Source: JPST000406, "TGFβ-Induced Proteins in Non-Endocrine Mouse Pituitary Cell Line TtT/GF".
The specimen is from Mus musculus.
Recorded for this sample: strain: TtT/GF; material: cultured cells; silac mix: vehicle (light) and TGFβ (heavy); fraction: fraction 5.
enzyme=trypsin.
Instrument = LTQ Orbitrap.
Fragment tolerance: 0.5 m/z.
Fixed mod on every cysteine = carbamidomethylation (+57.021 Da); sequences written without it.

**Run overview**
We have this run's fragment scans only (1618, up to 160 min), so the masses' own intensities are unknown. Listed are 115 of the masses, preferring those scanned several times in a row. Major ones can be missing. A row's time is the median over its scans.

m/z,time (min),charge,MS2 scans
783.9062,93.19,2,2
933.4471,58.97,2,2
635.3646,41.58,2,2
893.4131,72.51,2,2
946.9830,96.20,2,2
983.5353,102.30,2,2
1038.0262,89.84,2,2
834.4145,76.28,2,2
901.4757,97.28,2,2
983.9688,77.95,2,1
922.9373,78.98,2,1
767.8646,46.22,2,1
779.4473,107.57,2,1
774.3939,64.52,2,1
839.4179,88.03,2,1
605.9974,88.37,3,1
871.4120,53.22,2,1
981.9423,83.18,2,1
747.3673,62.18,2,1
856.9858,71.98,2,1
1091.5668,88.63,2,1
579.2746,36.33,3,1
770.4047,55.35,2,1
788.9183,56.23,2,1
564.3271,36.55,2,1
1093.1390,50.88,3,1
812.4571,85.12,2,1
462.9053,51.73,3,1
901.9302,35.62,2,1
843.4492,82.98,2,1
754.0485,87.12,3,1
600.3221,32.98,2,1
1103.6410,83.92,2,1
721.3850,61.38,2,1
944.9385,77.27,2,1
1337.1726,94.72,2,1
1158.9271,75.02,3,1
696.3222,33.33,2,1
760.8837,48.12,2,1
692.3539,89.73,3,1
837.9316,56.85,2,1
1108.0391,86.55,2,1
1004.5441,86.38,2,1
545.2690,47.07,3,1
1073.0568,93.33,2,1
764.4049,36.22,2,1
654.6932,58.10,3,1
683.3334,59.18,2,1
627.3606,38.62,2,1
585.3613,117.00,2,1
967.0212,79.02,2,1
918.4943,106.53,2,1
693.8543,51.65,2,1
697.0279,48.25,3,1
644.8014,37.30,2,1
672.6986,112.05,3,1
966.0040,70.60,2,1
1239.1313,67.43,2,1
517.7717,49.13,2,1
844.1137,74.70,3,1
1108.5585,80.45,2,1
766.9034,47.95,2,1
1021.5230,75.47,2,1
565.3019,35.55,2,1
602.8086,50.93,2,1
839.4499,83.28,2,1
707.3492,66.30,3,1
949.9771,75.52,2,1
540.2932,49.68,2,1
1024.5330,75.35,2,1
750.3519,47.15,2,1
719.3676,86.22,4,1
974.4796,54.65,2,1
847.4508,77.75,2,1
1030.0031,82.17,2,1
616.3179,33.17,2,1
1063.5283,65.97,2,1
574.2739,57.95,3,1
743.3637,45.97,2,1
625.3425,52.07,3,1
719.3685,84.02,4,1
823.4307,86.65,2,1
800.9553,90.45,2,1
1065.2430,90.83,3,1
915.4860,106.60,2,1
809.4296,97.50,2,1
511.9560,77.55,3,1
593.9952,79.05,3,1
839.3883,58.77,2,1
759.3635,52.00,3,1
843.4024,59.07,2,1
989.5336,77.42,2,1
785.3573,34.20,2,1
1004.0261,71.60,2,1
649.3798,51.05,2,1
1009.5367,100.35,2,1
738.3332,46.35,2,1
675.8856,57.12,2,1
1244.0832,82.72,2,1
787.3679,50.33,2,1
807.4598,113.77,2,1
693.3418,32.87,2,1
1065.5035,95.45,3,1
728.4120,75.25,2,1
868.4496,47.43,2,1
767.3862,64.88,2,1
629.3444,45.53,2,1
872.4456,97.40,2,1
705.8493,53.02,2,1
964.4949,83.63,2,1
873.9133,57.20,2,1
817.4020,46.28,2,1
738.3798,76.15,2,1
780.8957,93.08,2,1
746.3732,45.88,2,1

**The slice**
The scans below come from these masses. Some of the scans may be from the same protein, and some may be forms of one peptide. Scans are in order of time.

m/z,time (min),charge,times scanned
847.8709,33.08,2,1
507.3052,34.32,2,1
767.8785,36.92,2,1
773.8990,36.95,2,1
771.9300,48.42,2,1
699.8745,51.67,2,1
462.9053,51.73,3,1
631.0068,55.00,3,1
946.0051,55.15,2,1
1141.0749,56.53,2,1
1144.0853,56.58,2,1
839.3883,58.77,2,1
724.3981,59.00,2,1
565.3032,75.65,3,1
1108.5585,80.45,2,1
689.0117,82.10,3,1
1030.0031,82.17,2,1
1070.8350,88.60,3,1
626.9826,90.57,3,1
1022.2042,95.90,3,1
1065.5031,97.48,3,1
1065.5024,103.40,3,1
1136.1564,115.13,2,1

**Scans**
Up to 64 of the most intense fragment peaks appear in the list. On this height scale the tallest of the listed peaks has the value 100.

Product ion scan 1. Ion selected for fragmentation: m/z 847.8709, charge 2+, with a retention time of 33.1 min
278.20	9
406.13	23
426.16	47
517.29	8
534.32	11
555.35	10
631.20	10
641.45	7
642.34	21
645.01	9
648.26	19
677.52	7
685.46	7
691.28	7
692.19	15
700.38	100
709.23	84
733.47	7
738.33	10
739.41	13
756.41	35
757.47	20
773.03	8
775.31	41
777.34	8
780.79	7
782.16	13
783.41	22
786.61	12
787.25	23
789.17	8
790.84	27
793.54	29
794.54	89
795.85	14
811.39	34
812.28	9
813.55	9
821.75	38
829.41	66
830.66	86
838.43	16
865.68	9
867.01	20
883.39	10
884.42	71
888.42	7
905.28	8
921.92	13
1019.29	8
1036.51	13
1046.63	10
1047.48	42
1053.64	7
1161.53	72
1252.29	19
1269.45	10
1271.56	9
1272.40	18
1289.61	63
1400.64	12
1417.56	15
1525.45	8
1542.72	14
Proposed sequence: NYQQNYQNSESGEK[Label:13C(6)] (confidence 0.99)
Ions assigned: 700.38 y12-H2O²⁺; 709.23 y12²⁺; 1161.53 y10; 884.42 y8; 1289.61 y11; 426.16 y4; 1047.48 y9; 756.41 y7; 811.39 b6; 790.84 y13²⁺; 406.13 b3; 783.41 a6; 642.34 y6; 757.47 y7 13C; 648.26 b5; 1417.56 y12; 1542.72 b13; 1036.51 b8-NH3; 739.41 y7-NH3; 1400.64 y12-NH3; 534.32 b4; 631.20 b5-NH3; 555.35 y5; 1269.45 b10; 738.33 y7-H2O; 812.28 b6 13C; 278.20 b2; 1271.56 y11-H2O; 517.29 b4-NH3; 1525.45 b13-NH3; 1053.64 b8

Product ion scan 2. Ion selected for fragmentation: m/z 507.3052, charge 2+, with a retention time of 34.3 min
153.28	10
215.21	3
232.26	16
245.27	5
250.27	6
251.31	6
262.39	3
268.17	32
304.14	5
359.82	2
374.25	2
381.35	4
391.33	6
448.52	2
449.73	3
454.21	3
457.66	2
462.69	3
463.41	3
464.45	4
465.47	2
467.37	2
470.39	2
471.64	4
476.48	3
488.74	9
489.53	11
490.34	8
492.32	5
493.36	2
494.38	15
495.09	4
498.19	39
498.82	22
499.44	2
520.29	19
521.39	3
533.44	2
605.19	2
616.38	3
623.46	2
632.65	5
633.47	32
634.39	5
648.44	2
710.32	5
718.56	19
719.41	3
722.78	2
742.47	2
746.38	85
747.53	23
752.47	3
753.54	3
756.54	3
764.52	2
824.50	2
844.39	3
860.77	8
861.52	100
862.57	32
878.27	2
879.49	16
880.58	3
Proposed sequence: VR[Label:13C(6)]EELIDK[Label:13C(6)] (confidence 0.99)
Ions assigned: 861.52 b7; 746.38 b6; 498.19 precursor-H2O²⁺; 862.57 b7 13C; 268.17 y2; 633.47 b5; 747.53 b6 13C; 520.29 b4; 718.56 a6; 494.38 y4; 153.28 y1; 391.33 b3; 250.27 y2-H2O; 245.27 b2-NH3; 634.39 b5 13C; 492.32 a4; 381.35 y3; 752.47 y6; 262.39 b2; 521.39 b4 13C; 616.38 b5-NH3; 623.46 y5; 374.25 b3-NH3

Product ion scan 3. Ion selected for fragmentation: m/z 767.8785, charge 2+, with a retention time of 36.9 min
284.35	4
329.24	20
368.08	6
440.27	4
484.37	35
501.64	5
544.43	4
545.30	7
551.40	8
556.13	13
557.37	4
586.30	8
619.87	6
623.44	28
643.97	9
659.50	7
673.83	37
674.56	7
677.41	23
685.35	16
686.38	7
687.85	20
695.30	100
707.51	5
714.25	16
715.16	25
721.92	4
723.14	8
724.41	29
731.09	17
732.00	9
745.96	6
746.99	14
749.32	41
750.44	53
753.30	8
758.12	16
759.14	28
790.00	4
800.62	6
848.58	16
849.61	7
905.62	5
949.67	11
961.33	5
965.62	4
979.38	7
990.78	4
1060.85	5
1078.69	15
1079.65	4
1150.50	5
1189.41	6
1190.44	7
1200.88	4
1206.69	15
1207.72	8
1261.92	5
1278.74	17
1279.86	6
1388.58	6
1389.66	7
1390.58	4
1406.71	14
Proposed sequence: KQAEETYENIPGR (confidence 0.99)
Ions assigned: 759.14 precursor-H2O²⁺; 329.24 y3; 1278.74 y11; 685.35 y6; 848.58 y7; 1206.69 b10; 1078.69 y9; 1406.71 y12; 556.13 y5; 949.67 y8; 586.30 b5; 1389.66 y12-NH3; 979.38 b8; 659.50 a6; 849.61 y7 13C; 686.38 y6 13C; 1279.86 y11 13C; 1390.58 y12-NH3 13C; 440.27 b4-NH3; 1079.65 y9 13C

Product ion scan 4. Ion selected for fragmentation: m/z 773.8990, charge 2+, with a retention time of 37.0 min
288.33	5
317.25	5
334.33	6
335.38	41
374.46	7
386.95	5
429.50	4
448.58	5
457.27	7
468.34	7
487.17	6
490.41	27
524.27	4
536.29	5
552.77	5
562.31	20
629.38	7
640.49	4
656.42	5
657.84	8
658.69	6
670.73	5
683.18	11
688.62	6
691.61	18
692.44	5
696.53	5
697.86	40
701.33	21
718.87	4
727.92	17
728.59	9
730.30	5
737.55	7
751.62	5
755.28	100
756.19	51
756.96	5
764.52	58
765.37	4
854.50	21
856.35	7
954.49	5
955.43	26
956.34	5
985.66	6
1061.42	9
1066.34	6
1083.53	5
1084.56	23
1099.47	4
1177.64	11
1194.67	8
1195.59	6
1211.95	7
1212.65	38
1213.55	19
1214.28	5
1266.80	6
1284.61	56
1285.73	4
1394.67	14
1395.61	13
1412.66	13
Proposed sequence: K[Label:13C(6)]QAEETYENIPGR[Label:13C(6)] (confidence 0.99)
Ions assigned: 764.52 precursor-H2O²⁺; 1284.61 y11; 335.38 y3; 697.86 y12-H2O²⁺; 1212.65 b10; 955.43 y8; 1084.56 y9; 854.50 y7; 562.31 y5; 1213.55 y10; 1394.67 y12-H2O; 1412.66 y12; 1194.67 b10-H2O; 856.35 b7; 334.33 b3; 956.34 y8 13C; 1099.47 b9; 1285.73 y11 13C

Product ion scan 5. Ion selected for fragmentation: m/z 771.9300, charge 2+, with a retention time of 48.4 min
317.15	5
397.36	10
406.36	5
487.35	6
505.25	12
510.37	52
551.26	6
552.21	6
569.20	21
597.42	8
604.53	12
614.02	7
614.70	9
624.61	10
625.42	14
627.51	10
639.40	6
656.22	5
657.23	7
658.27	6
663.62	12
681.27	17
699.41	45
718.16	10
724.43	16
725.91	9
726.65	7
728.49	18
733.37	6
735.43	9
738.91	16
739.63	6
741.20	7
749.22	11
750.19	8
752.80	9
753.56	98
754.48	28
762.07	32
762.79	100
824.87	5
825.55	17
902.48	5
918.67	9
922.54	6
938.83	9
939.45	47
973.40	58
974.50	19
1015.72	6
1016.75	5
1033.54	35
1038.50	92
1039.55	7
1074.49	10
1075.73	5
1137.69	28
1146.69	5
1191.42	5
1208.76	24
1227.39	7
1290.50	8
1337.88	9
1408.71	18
Proposed sequence: K[Label:13C(6)]AEAVVNTVDISER[Label:13C(6)] (confidence 0.99)
Ions assigned: 762.79 precursor-H2O²⁺; 1038.50 y9; 510.37 y4; 939.45 y8; 1033.54 b10; 1137.69 y10; 1208.76 y11; 1408.71 y13; 825.55 y7; 724.43 y6; 625.42 y5; 505.25 b5; 604.53 b6; 397.36 y3; 1337.88 y12; 918.67 b9; 1039.55 y9 13C; 1015.72 b10-H2O; 922.54 y8-NH3; 487.35 b5-H2O; 1146.69 b11; 317.15 b3-H2O; 406.36 b4

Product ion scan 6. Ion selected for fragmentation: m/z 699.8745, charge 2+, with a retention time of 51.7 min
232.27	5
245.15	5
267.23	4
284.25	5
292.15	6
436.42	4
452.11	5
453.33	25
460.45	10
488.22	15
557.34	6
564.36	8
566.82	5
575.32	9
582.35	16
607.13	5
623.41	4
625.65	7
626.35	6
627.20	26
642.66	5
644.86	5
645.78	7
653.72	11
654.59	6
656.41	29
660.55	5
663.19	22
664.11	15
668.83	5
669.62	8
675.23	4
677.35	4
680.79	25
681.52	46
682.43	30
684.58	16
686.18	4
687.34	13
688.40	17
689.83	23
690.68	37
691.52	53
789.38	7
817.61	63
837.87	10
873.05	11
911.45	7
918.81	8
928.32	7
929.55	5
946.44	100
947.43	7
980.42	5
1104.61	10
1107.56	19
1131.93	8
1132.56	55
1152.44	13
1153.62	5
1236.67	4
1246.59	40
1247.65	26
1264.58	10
Proposed sequence: R[Label:13C(6)]EPVSLEEWNK[Label:13C(6)] (confidence 0.99)
Ions assigned: 946.44 b8; 817.61 b7; 1132.56 b9; 1246.59 b10; 690.68 precursor-H2O²⁺; 1247.65 b10 13C; 453.33 y3; 1107.56 y9; 688.40 b6; 582.35 y4; 488.22 b4; 1104.61 a9; 575.32 b5; 564.36 y4-H2O; 947.43 b8 13C; 911.45 y7; 789.38 a7; 292.15 b2; 557.34 b5-H2O; 566.82 b9²⁺; 1236.67 y10; 267.23 y2

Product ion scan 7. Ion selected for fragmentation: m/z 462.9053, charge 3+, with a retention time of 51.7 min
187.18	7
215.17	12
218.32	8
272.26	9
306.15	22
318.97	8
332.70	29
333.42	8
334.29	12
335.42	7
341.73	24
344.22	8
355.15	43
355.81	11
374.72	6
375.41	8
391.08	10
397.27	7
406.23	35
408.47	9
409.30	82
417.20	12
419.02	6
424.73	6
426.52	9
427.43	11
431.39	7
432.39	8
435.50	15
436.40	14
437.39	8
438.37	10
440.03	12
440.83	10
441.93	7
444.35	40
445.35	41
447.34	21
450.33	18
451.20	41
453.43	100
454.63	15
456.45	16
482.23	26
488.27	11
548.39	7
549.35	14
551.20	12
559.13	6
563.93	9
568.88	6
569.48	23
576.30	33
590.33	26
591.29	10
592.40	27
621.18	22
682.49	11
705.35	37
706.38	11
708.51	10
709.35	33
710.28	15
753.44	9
Proposed sequence: REPVSLEEWNK (confidence 0.99)
Ions assigned: 453.43 y7²⁺; 355.15 a3; 705.35 y5; 406.23 b7²⁺; 576.30 y4; 482.23 b4; 341.73 b6²⁺; 447.34 y3; 682.49 b6; 706.38 y5 13C; 563.93 b9²⁺; 397.27 b7-H2O²⁺

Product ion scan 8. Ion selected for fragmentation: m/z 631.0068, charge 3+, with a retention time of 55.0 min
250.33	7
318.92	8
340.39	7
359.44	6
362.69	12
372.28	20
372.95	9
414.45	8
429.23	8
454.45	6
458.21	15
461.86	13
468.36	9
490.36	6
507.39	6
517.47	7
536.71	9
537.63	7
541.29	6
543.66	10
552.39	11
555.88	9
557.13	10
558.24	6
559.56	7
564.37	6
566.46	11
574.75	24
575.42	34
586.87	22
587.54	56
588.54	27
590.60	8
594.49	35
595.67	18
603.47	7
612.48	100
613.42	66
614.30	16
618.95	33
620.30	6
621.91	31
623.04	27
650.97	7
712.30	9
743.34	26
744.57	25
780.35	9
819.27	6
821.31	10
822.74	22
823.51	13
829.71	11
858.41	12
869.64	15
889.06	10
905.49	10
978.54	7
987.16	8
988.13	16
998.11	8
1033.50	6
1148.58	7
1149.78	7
Proposed sequence: LK[Label:13C(6)]PQENGMEDPPVSLPK[Label:13C(6)] (confidence 0.99)
Ions assigned: 743.34 y7; 574.75 b10²⁺; 822.74 y15²⁺; 372.28 y7²⁺; 858.41 y8; 821.31 b15²⁺; 712.30 b13-H2O²⁺; 1148.58 b10; 517.47 b9²⁺; 250.33 y2; 1033.50 b9

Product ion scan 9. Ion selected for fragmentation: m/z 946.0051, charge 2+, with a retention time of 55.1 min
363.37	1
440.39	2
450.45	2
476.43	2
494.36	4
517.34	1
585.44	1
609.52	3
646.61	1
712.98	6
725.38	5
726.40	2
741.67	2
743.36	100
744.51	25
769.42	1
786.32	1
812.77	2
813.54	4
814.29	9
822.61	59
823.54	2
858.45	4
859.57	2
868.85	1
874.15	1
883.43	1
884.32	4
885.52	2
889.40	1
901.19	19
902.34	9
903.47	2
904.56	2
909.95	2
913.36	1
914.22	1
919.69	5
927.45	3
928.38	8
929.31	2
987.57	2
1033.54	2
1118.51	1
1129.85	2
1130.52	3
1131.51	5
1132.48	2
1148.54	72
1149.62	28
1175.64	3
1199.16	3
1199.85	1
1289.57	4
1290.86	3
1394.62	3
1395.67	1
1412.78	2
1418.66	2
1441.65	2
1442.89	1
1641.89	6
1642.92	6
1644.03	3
Same neutral mass as scan 8, at another charge and at about the same time. Recurring here: scan 8's b10, y7, y8 and y15²⁺.
Proposed sequence: LK[Label:13C(6)]PQENGMEDPPVSLPK[Label:13C(6)] (confidence 0.99)
Ions assigned: 743.36 y7; 1148.54 b10; 822.61 y15²⁺; 1149.62 b10 13C; 744.51 y7 13C; 1641.89 b15; 1642.92 b15 13C; 1131.51 b10-NH3; 725.38 y7-H2O; 858.45 y8; 1289.57 y12; 494.36 y9²⁺; 1175.64 y11; 1130.52 b10-H2O; 1418.66 y13; 1441.65 b13; 859.57 y8 13C; 1132.48 b10-NH3 13C

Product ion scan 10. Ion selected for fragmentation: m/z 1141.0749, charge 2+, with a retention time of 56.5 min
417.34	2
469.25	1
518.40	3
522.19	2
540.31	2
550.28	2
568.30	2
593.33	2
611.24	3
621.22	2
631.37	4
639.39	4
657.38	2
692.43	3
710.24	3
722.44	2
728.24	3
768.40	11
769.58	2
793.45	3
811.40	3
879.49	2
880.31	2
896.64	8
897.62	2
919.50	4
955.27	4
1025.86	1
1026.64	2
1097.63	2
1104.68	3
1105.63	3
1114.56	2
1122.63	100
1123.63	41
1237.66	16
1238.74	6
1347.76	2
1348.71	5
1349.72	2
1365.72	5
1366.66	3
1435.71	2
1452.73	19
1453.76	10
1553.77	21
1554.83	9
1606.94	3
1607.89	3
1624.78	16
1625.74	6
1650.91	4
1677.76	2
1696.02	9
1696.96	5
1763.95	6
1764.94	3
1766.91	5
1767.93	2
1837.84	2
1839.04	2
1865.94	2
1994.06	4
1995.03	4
Proposed sequence: VTTAAAAAATSQDPEQHLTELR (confidence 0.99)
Ions assigned: 1122.63 y9; 1123.63 y9 13C; 1553.77 y13; 1452.73 y12; 1237.66 y10; 1624.78 y14; 768.40 y6; 1453.76 y12 13C; 1554.83 y13 13C; 1696.02 y15; 896.64 y7; 1625.74 y14 13C; 1763.95 b18; 1365.72 y11; 1766.91 y16; 1348.71 y11-NH3; 1696.96 y15 13C; 1650.91 b17; 1994.06 b20; 919.50 y17²⁺; 631.37 y5; 639.39 b8-H2O; 955.27 y18²⁺; 1995.03 b20 13C; 1366.66 y11 13C; 1606.94 y14-H2O; 1764.94 b18 13C; 518.40 y4; 1104.68 y9-H2O; 811.40 b10-H2O; 879.49 y7-NH3; 769.58 y6 13C; 417.34 y3; 1837.84 y17; 657.38 b8; 1026.64 b12-H2O; 1435.71 y12-NH3; 897.62 y7 13C; 1767.93 y16 13C; 1349.72 y11-NH3 13C; 1347.76 y11-H2O; 1839.04 y17 13C

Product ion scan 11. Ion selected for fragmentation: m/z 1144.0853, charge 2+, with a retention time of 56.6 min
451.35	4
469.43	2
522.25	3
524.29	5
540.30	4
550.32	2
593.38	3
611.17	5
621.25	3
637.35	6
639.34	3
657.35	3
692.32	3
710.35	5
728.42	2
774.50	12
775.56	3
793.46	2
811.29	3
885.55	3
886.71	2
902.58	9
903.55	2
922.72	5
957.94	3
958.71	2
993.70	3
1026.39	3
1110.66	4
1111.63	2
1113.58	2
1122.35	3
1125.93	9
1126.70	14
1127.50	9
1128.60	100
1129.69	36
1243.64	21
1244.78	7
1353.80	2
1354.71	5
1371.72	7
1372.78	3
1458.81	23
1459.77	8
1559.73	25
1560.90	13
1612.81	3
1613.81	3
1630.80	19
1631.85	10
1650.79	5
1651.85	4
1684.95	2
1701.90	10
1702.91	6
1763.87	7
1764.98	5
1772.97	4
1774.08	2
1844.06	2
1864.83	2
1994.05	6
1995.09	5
Compared with scan 10, the neutral mass is about 6.02 Da heavier. The peaks in common include scan 10's b8, b17, b18 and b20. Moved by the same mass: that scan's y4 to 524.29, y5 to 637.35, y6 to 774.50, y7 to 902.58, y9 to 1128.60.
Proposed sequence: VTTAAAAAATSQDPEQHLTELR[Label:13C(6)] (confidence 0.99)
Ions assigned: 1128.60 y9; 1129.69 y9 13C; 1559.73 y13; 1458.81 y12; 1243.64 y10; 1630.80 y14; 1560.90 y13 13C; 774.50 y6; 1631.85 y14 13C; 1701.90 y15; 902.58 y7; 1459.77 y12 13C; 1244.78 y10 13C; 1371.72 y11; 1763.87 b18; 1702.91 y15 13C; 637.35 y5; 1994.05 b20; 1764.98 b18 13C; 1995.09 b20 13C; 922.72 y17²⁺; 1650.79 b17; 524.29 y4; 1354.71 y11-NH3; 710.35 b9-H2O; 1651.85 b17 13C; 1110.66 y9-H2O; 1772.97 y16; 775.56 y6 13C; 1372.78 y11 13C; 993.70 y19²⁺; 639.34 b8-H2O; 1613.81 y14-NH3; 885.55 y7-NH3; 657.35 b8; 957.94 y18²⁺; 1612.81 y14-H2O; 1774.08 y16 13C; 1864.83 b19; 728.42 b9; 903.55 y7 13C; 1353.80 y11-H2O; 1844.06 y17

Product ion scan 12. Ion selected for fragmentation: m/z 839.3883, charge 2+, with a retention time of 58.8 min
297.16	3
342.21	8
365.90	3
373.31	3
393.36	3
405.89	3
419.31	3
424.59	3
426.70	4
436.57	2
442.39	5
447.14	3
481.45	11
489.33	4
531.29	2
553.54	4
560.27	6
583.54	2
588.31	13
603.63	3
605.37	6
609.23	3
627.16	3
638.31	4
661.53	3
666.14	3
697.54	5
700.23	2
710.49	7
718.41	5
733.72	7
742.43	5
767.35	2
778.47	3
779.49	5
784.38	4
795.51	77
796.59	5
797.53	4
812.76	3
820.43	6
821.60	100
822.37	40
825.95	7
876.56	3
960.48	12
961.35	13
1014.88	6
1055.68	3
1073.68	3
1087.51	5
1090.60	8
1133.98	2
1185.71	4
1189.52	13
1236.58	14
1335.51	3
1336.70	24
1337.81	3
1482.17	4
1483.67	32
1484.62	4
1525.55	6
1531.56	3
Proposed sequence: GHFFVEDQIYCEK[Label:13C(6)] (confidence 0.99)
Ions assigned: 1483.67 y11; 1336.70 y10; 1236.58 b10; 588.31 b5; 1189.52 y9; 961.35 y7; 960.48 b8; 481.45 y7²⁺; 1090.60 y8; 342.21 b3; 605.37 y4; 560.27 a5; 1525.55 b12; 718.41 y5; 442.39 y3; 742.43 y11²⁺; 489.33 b4; 1484.62 y11 13C; 1073.68 b9; 1337.81 y10 13C; 1055.68 b9-H2O

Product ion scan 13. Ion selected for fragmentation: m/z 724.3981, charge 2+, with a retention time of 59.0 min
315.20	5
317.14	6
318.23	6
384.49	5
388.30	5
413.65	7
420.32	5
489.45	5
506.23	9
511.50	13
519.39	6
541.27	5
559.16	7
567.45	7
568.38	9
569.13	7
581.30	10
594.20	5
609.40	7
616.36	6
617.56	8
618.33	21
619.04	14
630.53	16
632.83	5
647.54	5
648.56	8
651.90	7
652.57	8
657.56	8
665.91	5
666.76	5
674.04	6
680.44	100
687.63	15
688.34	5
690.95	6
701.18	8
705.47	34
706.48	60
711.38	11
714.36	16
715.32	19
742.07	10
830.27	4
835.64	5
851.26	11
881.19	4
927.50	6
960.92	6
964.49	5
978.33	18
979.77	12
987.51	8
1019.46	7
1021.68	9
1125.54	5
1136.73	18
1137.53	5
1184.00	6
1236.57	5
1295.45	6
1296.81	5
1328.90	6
Proposed sequence: VLVDGEEHVGFLK[Label:13C(6)] (confidence 0.99)
Ions assigned: 706.48 y6; 618.33 y11²⁺; 715.32 precursor-H2O²⁺; 978.33 b9; 1136.73 y10; 714.36 a7; 511.50 y9²⁺; 1021.68 y9; 835.64 y7; 964.49 y8

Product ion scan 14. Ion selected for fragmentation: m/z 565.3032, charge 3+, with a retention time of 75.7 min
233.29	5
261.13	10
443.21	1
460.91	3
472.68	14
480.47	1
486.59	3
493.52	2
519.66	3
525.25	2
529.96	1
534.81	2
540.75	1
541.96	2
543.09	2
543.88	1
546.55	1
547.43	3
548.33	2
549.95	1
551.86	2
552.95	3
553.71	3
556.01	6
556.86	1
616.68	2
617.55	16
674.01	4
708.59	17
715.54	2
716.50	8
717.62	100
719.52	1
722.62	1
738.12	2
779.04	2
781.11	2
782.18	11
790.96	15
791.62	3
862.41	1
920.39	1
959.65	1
Proposed sequence: IFSIIAEGEMHEAIK[Label:13C(6)] (confidence 0.99)
Ions assigned: 717.62 y13²⁺; 708.59 y13-H2O²⁺; 617.55 y11²⁺; 790.96 y14²⁺; 472.68 y13-H2O³⁺ or b9-NH3²⁺; 782.18 y14-H2O²⁺; 261.13 b2; 716.50 y6-H2O; 233.29 a2; 674.01 y12²⁺; 460.91 y8²⁺

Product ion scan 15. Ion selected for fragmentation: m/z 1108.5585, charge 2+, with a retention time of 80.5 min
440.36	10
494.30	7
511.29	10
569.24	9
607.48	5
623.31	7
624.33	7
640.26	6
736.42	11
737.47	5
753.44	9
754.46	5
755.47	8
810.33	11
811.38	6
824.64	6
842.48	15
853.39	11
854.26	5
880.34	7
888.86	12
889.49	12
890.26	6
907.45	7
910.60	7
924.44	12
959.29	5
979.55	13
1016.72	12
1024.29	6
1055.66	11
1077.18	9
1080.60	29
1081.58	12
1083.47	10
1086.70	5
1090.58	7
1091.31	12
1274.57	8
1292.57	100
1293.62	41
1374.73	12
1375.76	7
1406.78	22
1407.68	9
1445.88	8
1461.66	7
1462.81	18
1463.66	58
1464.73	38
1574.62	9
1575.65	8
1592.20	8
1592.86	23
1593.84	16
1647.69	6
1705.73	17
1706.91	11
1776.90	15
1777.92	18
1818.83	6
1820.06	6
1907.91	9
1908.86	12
Proposed sequence: AINVLLEGNPDTHSWEMVGK[Label:13C(6)] (confidence 0.99)
Ions assigned: 1292.57 y11; 1463.66 y13; 1293.62 y11 13C; 1464.73 y13 13C; 1080.60 y9; 1592.86 y14; 1406.78 y12; 1777.92 b16 13C; 1705.73 y15; 1593.84 y14 13C; 842.48 y7; 1776.90 b16; 979.55 y8; 1908.86 b17 13C; 924.44 b9; 1374.73 b13; 1081.58 y9 13C; 1016.72 y18²⁺; 853.39 y15²⁺; 1706.91 y15 13C; 736.42 b7-NH3; 810.33 b8; 440.36 y4; 511.29 b5; 753.44 b7; 1907.91 b17; 569.24 y5; 1407.68 y12 13C; 755.47 y6; 1274.57 y11-H2O; 624.33 b6; 1461.66 b14; 1375.76 b13 13C; 907.45 b9-NH3; 494.30 b5-NH3; 811.38 b8 13C; 1647.69 b15; 1818.83 y16; 754.46 b7 13C; 607.48 b6-NH3

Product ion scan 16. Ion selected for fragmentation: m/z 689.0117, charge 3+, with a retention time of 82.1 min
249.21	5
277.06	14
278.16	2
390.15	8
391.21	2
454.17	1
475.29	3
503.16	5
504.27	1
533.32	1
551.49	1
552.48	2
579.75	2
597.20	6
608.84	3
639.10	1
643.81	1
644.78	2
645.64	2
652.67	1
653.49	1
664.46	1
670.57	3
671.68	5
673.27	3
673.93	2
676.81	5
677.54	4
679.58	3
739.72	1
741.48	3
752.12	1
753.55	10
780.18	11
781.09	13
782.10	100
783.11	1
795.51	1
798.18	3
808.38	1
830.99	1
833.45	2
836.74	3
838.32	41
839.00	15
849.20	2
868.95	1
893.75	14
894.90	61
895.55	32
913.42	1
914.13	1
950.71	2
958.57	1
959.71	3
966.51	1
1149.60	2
Proposed sequence: FELLGCELHGCSEPLGLK[Label:13C(6)] (confidence 0.99)
Ions assigned: 782.10 y14²⁺; 894.90 y16²⁺; 838.32 y15²⁺; 277.06 b2; 753.55 y13²⁺; 390.15 b3; 597.20 y16³⁺; 503.16 b4; 608.84 y11²⁺; 673.27 y12²⁺; 959.71 y17²⁺; 849.20 b7; 391.21 b3 13C; 552.48 y10²⁺; 504.27 b4 13C

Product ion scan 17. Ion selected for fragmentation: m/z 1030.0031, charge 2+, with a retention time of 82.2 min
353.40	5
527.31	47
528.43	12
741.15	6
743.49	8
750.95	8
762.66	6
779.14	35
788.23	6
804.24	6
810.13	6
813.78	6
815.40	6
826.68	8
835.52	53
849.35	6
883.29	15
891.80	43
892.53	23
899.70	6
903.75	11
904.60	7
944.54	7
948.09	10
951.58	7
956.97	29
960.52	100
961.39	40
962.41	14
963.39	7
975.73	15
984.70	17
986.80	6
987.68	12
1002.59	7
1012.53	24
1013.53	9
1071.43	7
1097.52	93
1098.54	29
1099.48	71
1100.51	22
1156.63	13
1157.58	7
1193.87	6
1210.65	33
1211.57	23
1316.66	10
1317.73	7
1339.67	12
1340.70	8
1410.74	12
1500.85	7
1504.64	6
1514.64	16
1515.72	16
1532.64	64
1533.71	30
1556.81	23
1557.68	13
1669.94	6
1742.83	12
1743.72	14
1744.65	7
Against scan 16, this peptide measures about 6.02 Da lighter. Recurring here: that scan's b7. Moved by the same mass, divided by the ion's charge: that scan's y14²⁺ to 779.14, y15²⁺ to 835.52, y16²⁺ to 891.80.
Proposed sequence: FELLGCELHGCSEPLGLK (confidence 0.99)
Ions assigned: 960.52 y9; 1097.52 y10; 1099.48 b9; 1532.64 b13; 835.52 y15²⁺; 527.31 y5; 891.80 y16²⁺; 961.39 y9 13C; 779.14 y14²⁺; 1210.65 y11; 1533.71 b13 13C; 1098.54 y10 13C; 1211.57 y11 13C; 1556.81 y14; 1100.51 b9 13C; 1515.72 b13-H2O 13C; 1514.64 b13-H2O; 962.41 b8; 1743.72 b15 13C; 1557.68 y14 13C; 1156.63 b10; 1742.83 b15; 1339.67 y12; 528.43 y5 13C; 1316.66 b11; 743.49 y7; 1340.70 y12 13C; 1317.73 b11 13C; 1071.43 a9; 944.54 b8-H2O; 1157.58 b10 13C; 963.39 b8 13C; 815.40 b14²⁺; 1504.64 a13; 849.35 b7; 1669.94 y15

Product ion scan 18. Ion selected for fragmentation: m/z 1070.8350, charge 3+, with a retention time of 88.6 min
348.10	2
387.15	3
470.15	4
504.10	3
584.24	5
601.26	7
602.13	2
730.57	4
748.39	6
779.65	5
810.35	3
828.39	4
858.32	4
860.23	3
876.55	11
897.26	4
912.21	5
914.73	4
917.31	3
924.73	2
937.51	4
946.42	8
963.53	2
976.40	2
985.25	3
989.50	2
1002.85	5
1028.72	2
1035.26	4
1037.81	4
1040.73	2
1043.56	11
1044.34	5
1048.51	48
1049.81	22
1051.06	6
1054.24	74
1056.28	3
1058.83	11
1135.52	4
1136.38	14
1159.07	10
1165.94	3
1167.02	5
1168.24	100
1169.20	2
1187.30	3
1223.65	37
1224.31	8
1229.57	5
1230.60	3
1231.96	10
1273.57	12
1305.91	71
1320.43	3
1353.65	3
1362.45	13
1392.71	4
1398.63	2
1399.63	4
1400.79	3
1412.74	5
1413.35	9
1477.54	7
Proposed sequence: CPETLFQPSFIGM[Oxidation]ESAGIHETTYNSIMK[Label:13C(6)] (confidence 0.80); or CPETLFQPSFIGMESAGIHETTYNSIM[Oxidation]K[Label:13C(6)] (confidence 0.10)
The fragments leave the site open.
Ions assigned under the best match: 1168.24 y21²⁺; 1305.91 y23²⁺; 1362.45 y24²⁺; 1043.56 b9-NH3; 876.55 b7; 1231.96 y22²⁺; 1159.07 y21-H2O²⁺; 946.42 y17²⁺ or y8-NH3; 601.26 b5; 748.39 b6; 1229.57 y10; 1412.74 y25²⁺; 779.65 y14²⁺; 858.32 b7-H2O; 1399.63 y12; 470.15 b4-H2O; 1230.60 y10 13C; 387.15 b3; 1400.79 y12 13C; 963.53 y8; 602.13 b5 13C

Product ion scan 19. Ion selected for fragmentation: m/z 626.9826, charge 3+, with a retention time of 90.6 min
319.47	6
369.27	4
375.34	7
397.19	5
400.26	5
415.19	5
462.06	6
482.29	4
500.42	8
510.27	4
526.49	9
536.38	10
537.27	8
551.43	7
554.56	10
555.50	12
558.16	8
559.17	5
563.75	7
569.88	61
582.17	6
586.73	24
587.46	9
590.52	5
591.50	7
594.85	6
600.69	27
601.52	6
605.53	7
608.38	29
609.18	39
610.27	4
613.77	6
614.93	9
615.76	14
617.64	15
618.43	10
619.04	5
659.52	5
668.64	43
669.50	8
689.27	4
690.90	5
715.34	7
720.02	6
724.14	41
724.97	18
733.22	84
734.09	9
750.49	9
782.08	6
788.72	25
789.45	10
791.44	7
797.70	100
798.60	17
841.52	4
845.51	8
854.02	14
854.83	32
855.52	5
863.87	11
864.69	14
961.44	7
Proposed sequence: GDLEEYGHDLLHTVFK[Label:13C(6)] (confidence 0.99)
Ions assigned: 797.70 y13²⁺; 733.22 y12²⁺; 569.88 y14³⁺; 668.64 y11²⁺; 854.83 b15-H2O²⁺; 586.73 y10²⁺; 854.02 y14²⁺; 863.87 b15²⁺; 750.49 y6; 558.16 y9²⁺; 500.42 y4; 397.19 b4-H2O; 415.19 b4; 482.29 y4-H2O; 689.27 b6-H2O

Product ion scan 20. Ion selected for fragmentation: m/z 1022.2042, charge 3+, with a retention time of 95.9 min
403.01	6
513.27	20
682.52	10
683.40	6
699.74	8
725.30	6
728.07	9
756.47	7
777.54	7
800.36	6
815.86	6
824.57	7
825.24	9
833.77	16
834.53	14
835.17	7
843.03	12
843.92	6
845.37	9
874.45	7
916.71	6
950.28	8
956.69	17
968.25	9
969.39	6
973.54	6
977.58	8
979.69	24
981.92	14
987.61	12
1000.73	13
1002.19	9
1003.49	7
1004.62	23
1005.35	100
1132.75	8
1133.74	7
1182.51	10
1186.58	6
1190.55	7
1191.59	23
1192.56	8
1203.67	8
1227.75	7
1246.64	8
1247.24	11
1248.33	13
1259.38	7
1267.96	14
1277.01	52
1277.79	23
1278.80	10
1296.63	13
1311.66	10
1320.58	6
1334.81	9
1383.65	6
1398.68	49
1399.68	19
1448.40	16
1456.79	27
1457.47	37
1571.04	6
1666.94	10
Proposed sequence: TLTGTVIDSGDGVTHVIPVAEGYVIGSCIK[Label:13C(6)] (confidence 0.99)
Ions assigned: 1277.01 b26²⁺; 1398.68 y13; 1456.79 b29²⁺; 1191.59 b24²⁺; 513.27 y4; 1399.68 y13 13C; 833.77 b17²⁺; 1248.33 b25²⁺; 1296.63 y25²⁺; 1182.51 b24-H2O²⁺; 1666.94 b17; 728.07 b15²⁺; 1246.64 y24²⁺; 1132.75 y22²⁺; 874.45 y16²⁺; 756.47 y14²⁺; 777.54 b16²⁺; 1320.58 b27²⁺

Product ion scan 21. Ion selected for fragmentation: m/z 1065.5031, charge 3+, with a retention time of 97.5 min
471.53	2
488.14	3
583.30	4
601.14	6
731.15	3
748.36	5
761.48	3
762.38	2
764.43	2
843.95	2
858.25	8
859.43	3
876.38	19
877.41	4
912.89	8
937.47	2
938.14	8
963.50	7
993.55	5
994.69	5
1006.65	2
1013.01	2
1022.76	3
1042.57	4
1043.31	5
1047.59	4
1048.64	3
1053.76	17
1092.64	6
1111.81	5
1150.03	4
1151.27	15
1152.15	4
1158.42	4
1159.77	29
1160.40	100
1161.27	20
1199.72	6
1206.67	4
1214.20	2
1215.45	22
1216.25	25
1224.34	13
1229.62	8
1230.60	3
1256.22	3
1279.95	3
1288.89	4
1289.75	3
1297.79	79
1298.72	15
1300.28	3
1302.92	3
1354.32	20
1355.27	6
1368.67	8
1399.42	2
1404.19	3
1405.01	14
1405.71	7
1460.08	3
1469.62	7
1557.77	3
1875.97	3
Proposed sequence: CPETLFQPSFIGMESAGIHETTYNSIMK[Label:13C(6)] (confidence 0.99)
Ions assigned: 1160.40 y21²⁺; 1297.79 y23²⁺; 1215.45 y22-H2O²⁺ or y22-NH3²⁺; 1354.32 y24²⁺; 876.38 b7; 1151.27 y21-H2O²⁺; 1405.01 y25²⁺; 1224.34 y22²⁺; 1229.62 y10; 858.25 b7-H2O; 938.14 y17²⁺; 963.50 y8; 1092.64 y9; 1111.81 y20²⁺; 748.36 b6; 877.41 b7 13C; 1042.57 b9-H2O; 583.30 b5-H2O; 1230.60 y10 13C; 1557.77 y14; 761.48 y6; 488.14 b4; 843.95 y15²⁺

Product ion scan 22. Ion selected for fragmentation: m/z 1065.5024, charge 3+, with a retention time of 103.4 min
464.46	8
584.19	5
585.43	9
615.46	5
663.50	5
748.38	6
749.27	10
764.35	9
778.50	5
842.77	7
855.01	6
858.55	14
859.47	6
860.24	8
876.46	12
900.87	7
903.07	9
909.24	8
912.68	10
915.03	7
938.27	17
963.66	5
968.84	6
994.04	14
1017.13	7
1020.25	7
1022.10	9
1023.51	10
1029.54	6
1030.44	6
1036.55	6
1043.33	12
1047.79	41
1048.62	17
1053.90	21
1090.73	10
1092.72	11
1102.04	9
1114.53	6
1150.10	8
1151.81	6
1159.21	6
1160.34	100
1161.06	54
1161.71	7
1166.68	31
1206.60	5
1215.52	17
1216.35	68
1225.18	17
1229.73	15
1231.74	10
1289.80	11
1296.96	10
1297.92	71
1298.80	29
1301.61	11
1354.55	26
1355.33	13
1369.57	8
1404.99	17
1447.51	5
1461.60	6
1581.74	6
The same precursor as scan 21, but 6 min later. Recurring here: scan 21's y8, y9, y10, y17²⁺, y21²⁺, y23²⁺, y24²⁺ and y25²⁺.
Proposed sequence: CPETLFQPSFIGMESAGIHETTYNSIMK[Label:13C(6)] (confidence 0.90)
Ions assigned: 1160.34 y21²⁺; 1297.92 y23²⁺; 1166.68 b21²⁺; 1354.55 y24²⁺; 1404.99 y25²⁺; 938.27 y17²⁺; 1229.73 y10; 858.55 b7-H2O; 876.46 b7; 1043.33 b19-H2O²⁺; 1092.72 y9; 748.38 b6; 615.46 y10²⁺; 963.66 y8

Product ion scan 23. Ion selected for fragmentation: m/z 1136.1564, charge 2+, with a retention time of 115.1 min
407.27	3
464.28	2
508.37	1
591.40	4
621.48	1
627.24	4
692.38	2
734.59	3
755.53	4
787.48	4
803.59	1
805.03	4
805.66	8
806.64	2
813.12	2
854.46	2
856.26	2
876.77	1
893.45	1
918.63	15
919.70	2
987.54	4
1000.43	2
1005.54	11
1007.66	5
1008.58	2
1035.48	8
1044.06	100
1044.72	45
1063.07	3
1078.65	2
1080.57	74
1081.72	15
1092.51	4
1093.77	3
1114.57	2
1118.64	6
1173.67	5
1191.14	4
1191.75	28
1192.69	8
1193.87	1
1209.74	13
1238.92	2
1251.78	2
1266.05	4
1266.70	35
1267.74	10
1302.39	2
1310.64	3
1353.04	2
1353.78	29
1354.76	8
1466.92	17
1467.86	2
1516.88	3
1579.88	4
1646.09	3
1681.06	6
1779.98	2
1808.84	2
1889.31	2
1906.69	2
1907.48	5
Proposed sequence: LAPPLVTLLSGEPEVQYVALR[Label:13C(6)] (confidence 0.99)
Ions assigned: 1044.06 y19²⁺; 1080.57 y9; 1266.70 y11; 1353.78 y12; 1191.75 b12; 1466.92 y13; 918.63 b9; 1081.72 y9 13C; 1209.74 y10; 1005.54 b10; 1267.74 y11 13C; 1035.48 y19-H2O²⁺; 1354.76 y12 13C; 805.66 b8; 1681.06 y15; 1173.67 b12-H2O; 755.53 y6; 1579.88 y14; 627.24 y5; 987.54 b10-H2O; 787.48 b8-H2O; 591.40 b6; 1516.88 b15; 919.70 b9 13C; 1467.86 y13 13C; 854.46 y7; 692.38 b7; 806.64 b8 13C

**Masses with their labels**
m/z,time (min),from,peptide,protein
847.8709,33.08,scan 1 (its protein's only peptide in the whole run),NYQQNYQNSESGEK[Label:13C(6)],Ybx1 (rests on one peptide)
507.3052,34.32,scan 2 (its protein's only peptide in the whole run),VR[Label:13C(6)]EELIDK[Label:13C(6)],Iars1 (rests on one peptide)
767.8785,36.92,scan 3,KQAEETYENIPGR,Ipo5
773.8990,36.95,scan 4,K[Label:13C(6)]QAEETYENIPGR[Label:13C(6)],Ipo5
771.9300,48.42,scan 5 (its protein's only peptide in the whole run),K[Label:13C(6)]AEAVVNTVDISER[Label:13C(6)],Ftsj3 (rests on one peptide)
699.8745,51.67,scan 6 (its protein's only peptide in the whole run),R[Label:13C(6)]EPVSLEEWNK[Label:13C(6)],Tbc1d15 (rests on one peptide)
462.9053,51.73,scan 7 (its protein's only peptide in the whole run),REPVSLEEWNK,Tbc1d15 (rests on one peptide)
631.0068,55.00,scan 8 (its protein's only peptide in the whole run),LK[Label:13C(6)]PQENGMEDPPVSLPK[Label:13C(6)],Nop56 (rests on one peptide)
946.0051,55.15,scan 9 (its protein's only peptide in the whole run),LK[Label:13C(6)]PQENGMEDPPVSLPK[Label:13C(6)],Nop56 (rests on one peptide)
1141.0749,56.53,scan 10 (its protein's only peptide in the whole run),VTTAAAAAATSQDPEQHLTELR,Cops7a (rests on one peptide)
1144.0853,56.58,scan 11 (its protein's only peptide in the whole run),VTTAAAAAATSQDPEQHLTELR[Label:13C(6)],Cops7a (rests on one peptide)
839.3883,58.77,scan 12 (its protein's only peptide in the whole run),GHFFVEDQIYCEK[Label:13C(6)],Pdlim1 (rests on one peptide)
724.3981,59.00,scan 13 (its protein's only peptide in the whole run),VLVDGEEHVGFLK[Label:13C(6)],Emc7 (rests on one peptide)
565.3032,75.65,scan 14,IFSIIAEGEMHEAIK[Label:13C(6)],Ipo5
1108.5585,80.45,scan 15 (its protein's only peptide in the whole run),AINVLLEGNPDTHSWEMVGK[Label:13C(6)],Ubap2l (rests on one peptide)
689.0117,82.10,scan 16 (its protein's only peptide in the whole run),FELLGCELHGCSEPLGLK[Label:13C(6)],Mfge8 (rests on one peptide)
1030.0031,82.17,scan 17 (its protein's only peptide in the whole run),FELLGCELHGCSEPLGLK,Mfge8 (rests on one peptide)
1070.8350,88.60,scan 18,CPETLFQPSFIGM[Oxidation]ESAGIHETTYNSIMK[Label:13C(6)] (site uncertain),Acta2 (or a close relative)
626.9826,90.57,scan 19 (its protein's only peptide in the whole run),GDLEEYGHDLLHTVFK[Label:13C(6)],Nampt (rests on one peptide)
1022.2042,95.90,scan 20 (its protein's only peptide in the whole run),TLTGTVIDSGDGVTHVIPVAEGYVIGSCIK[Label:13C(6)],Actr3 (rests on one peptide)
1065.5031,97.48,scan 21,CPETLFQPSFIGMESAGIHETTYNSIMK[Label:13C(6)],Acta2 (or a close relative)
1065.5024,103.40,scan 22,CPETLFQPSFIGMESAGIHETTYNSIMK[Label:13C(6)],Acta2 (or a close relative)
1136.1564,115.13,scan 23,LAPPLVTLLSGEPEVQYVALR[Label:13C(6)],Ap2b1

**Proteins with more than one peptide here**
- Scans 3, 4 and 14: 2 peptides of Importin-5 (Ipo5, Q8BKC5). These scans cover residues 27-39 and 1038-1052 of its 1097 residues.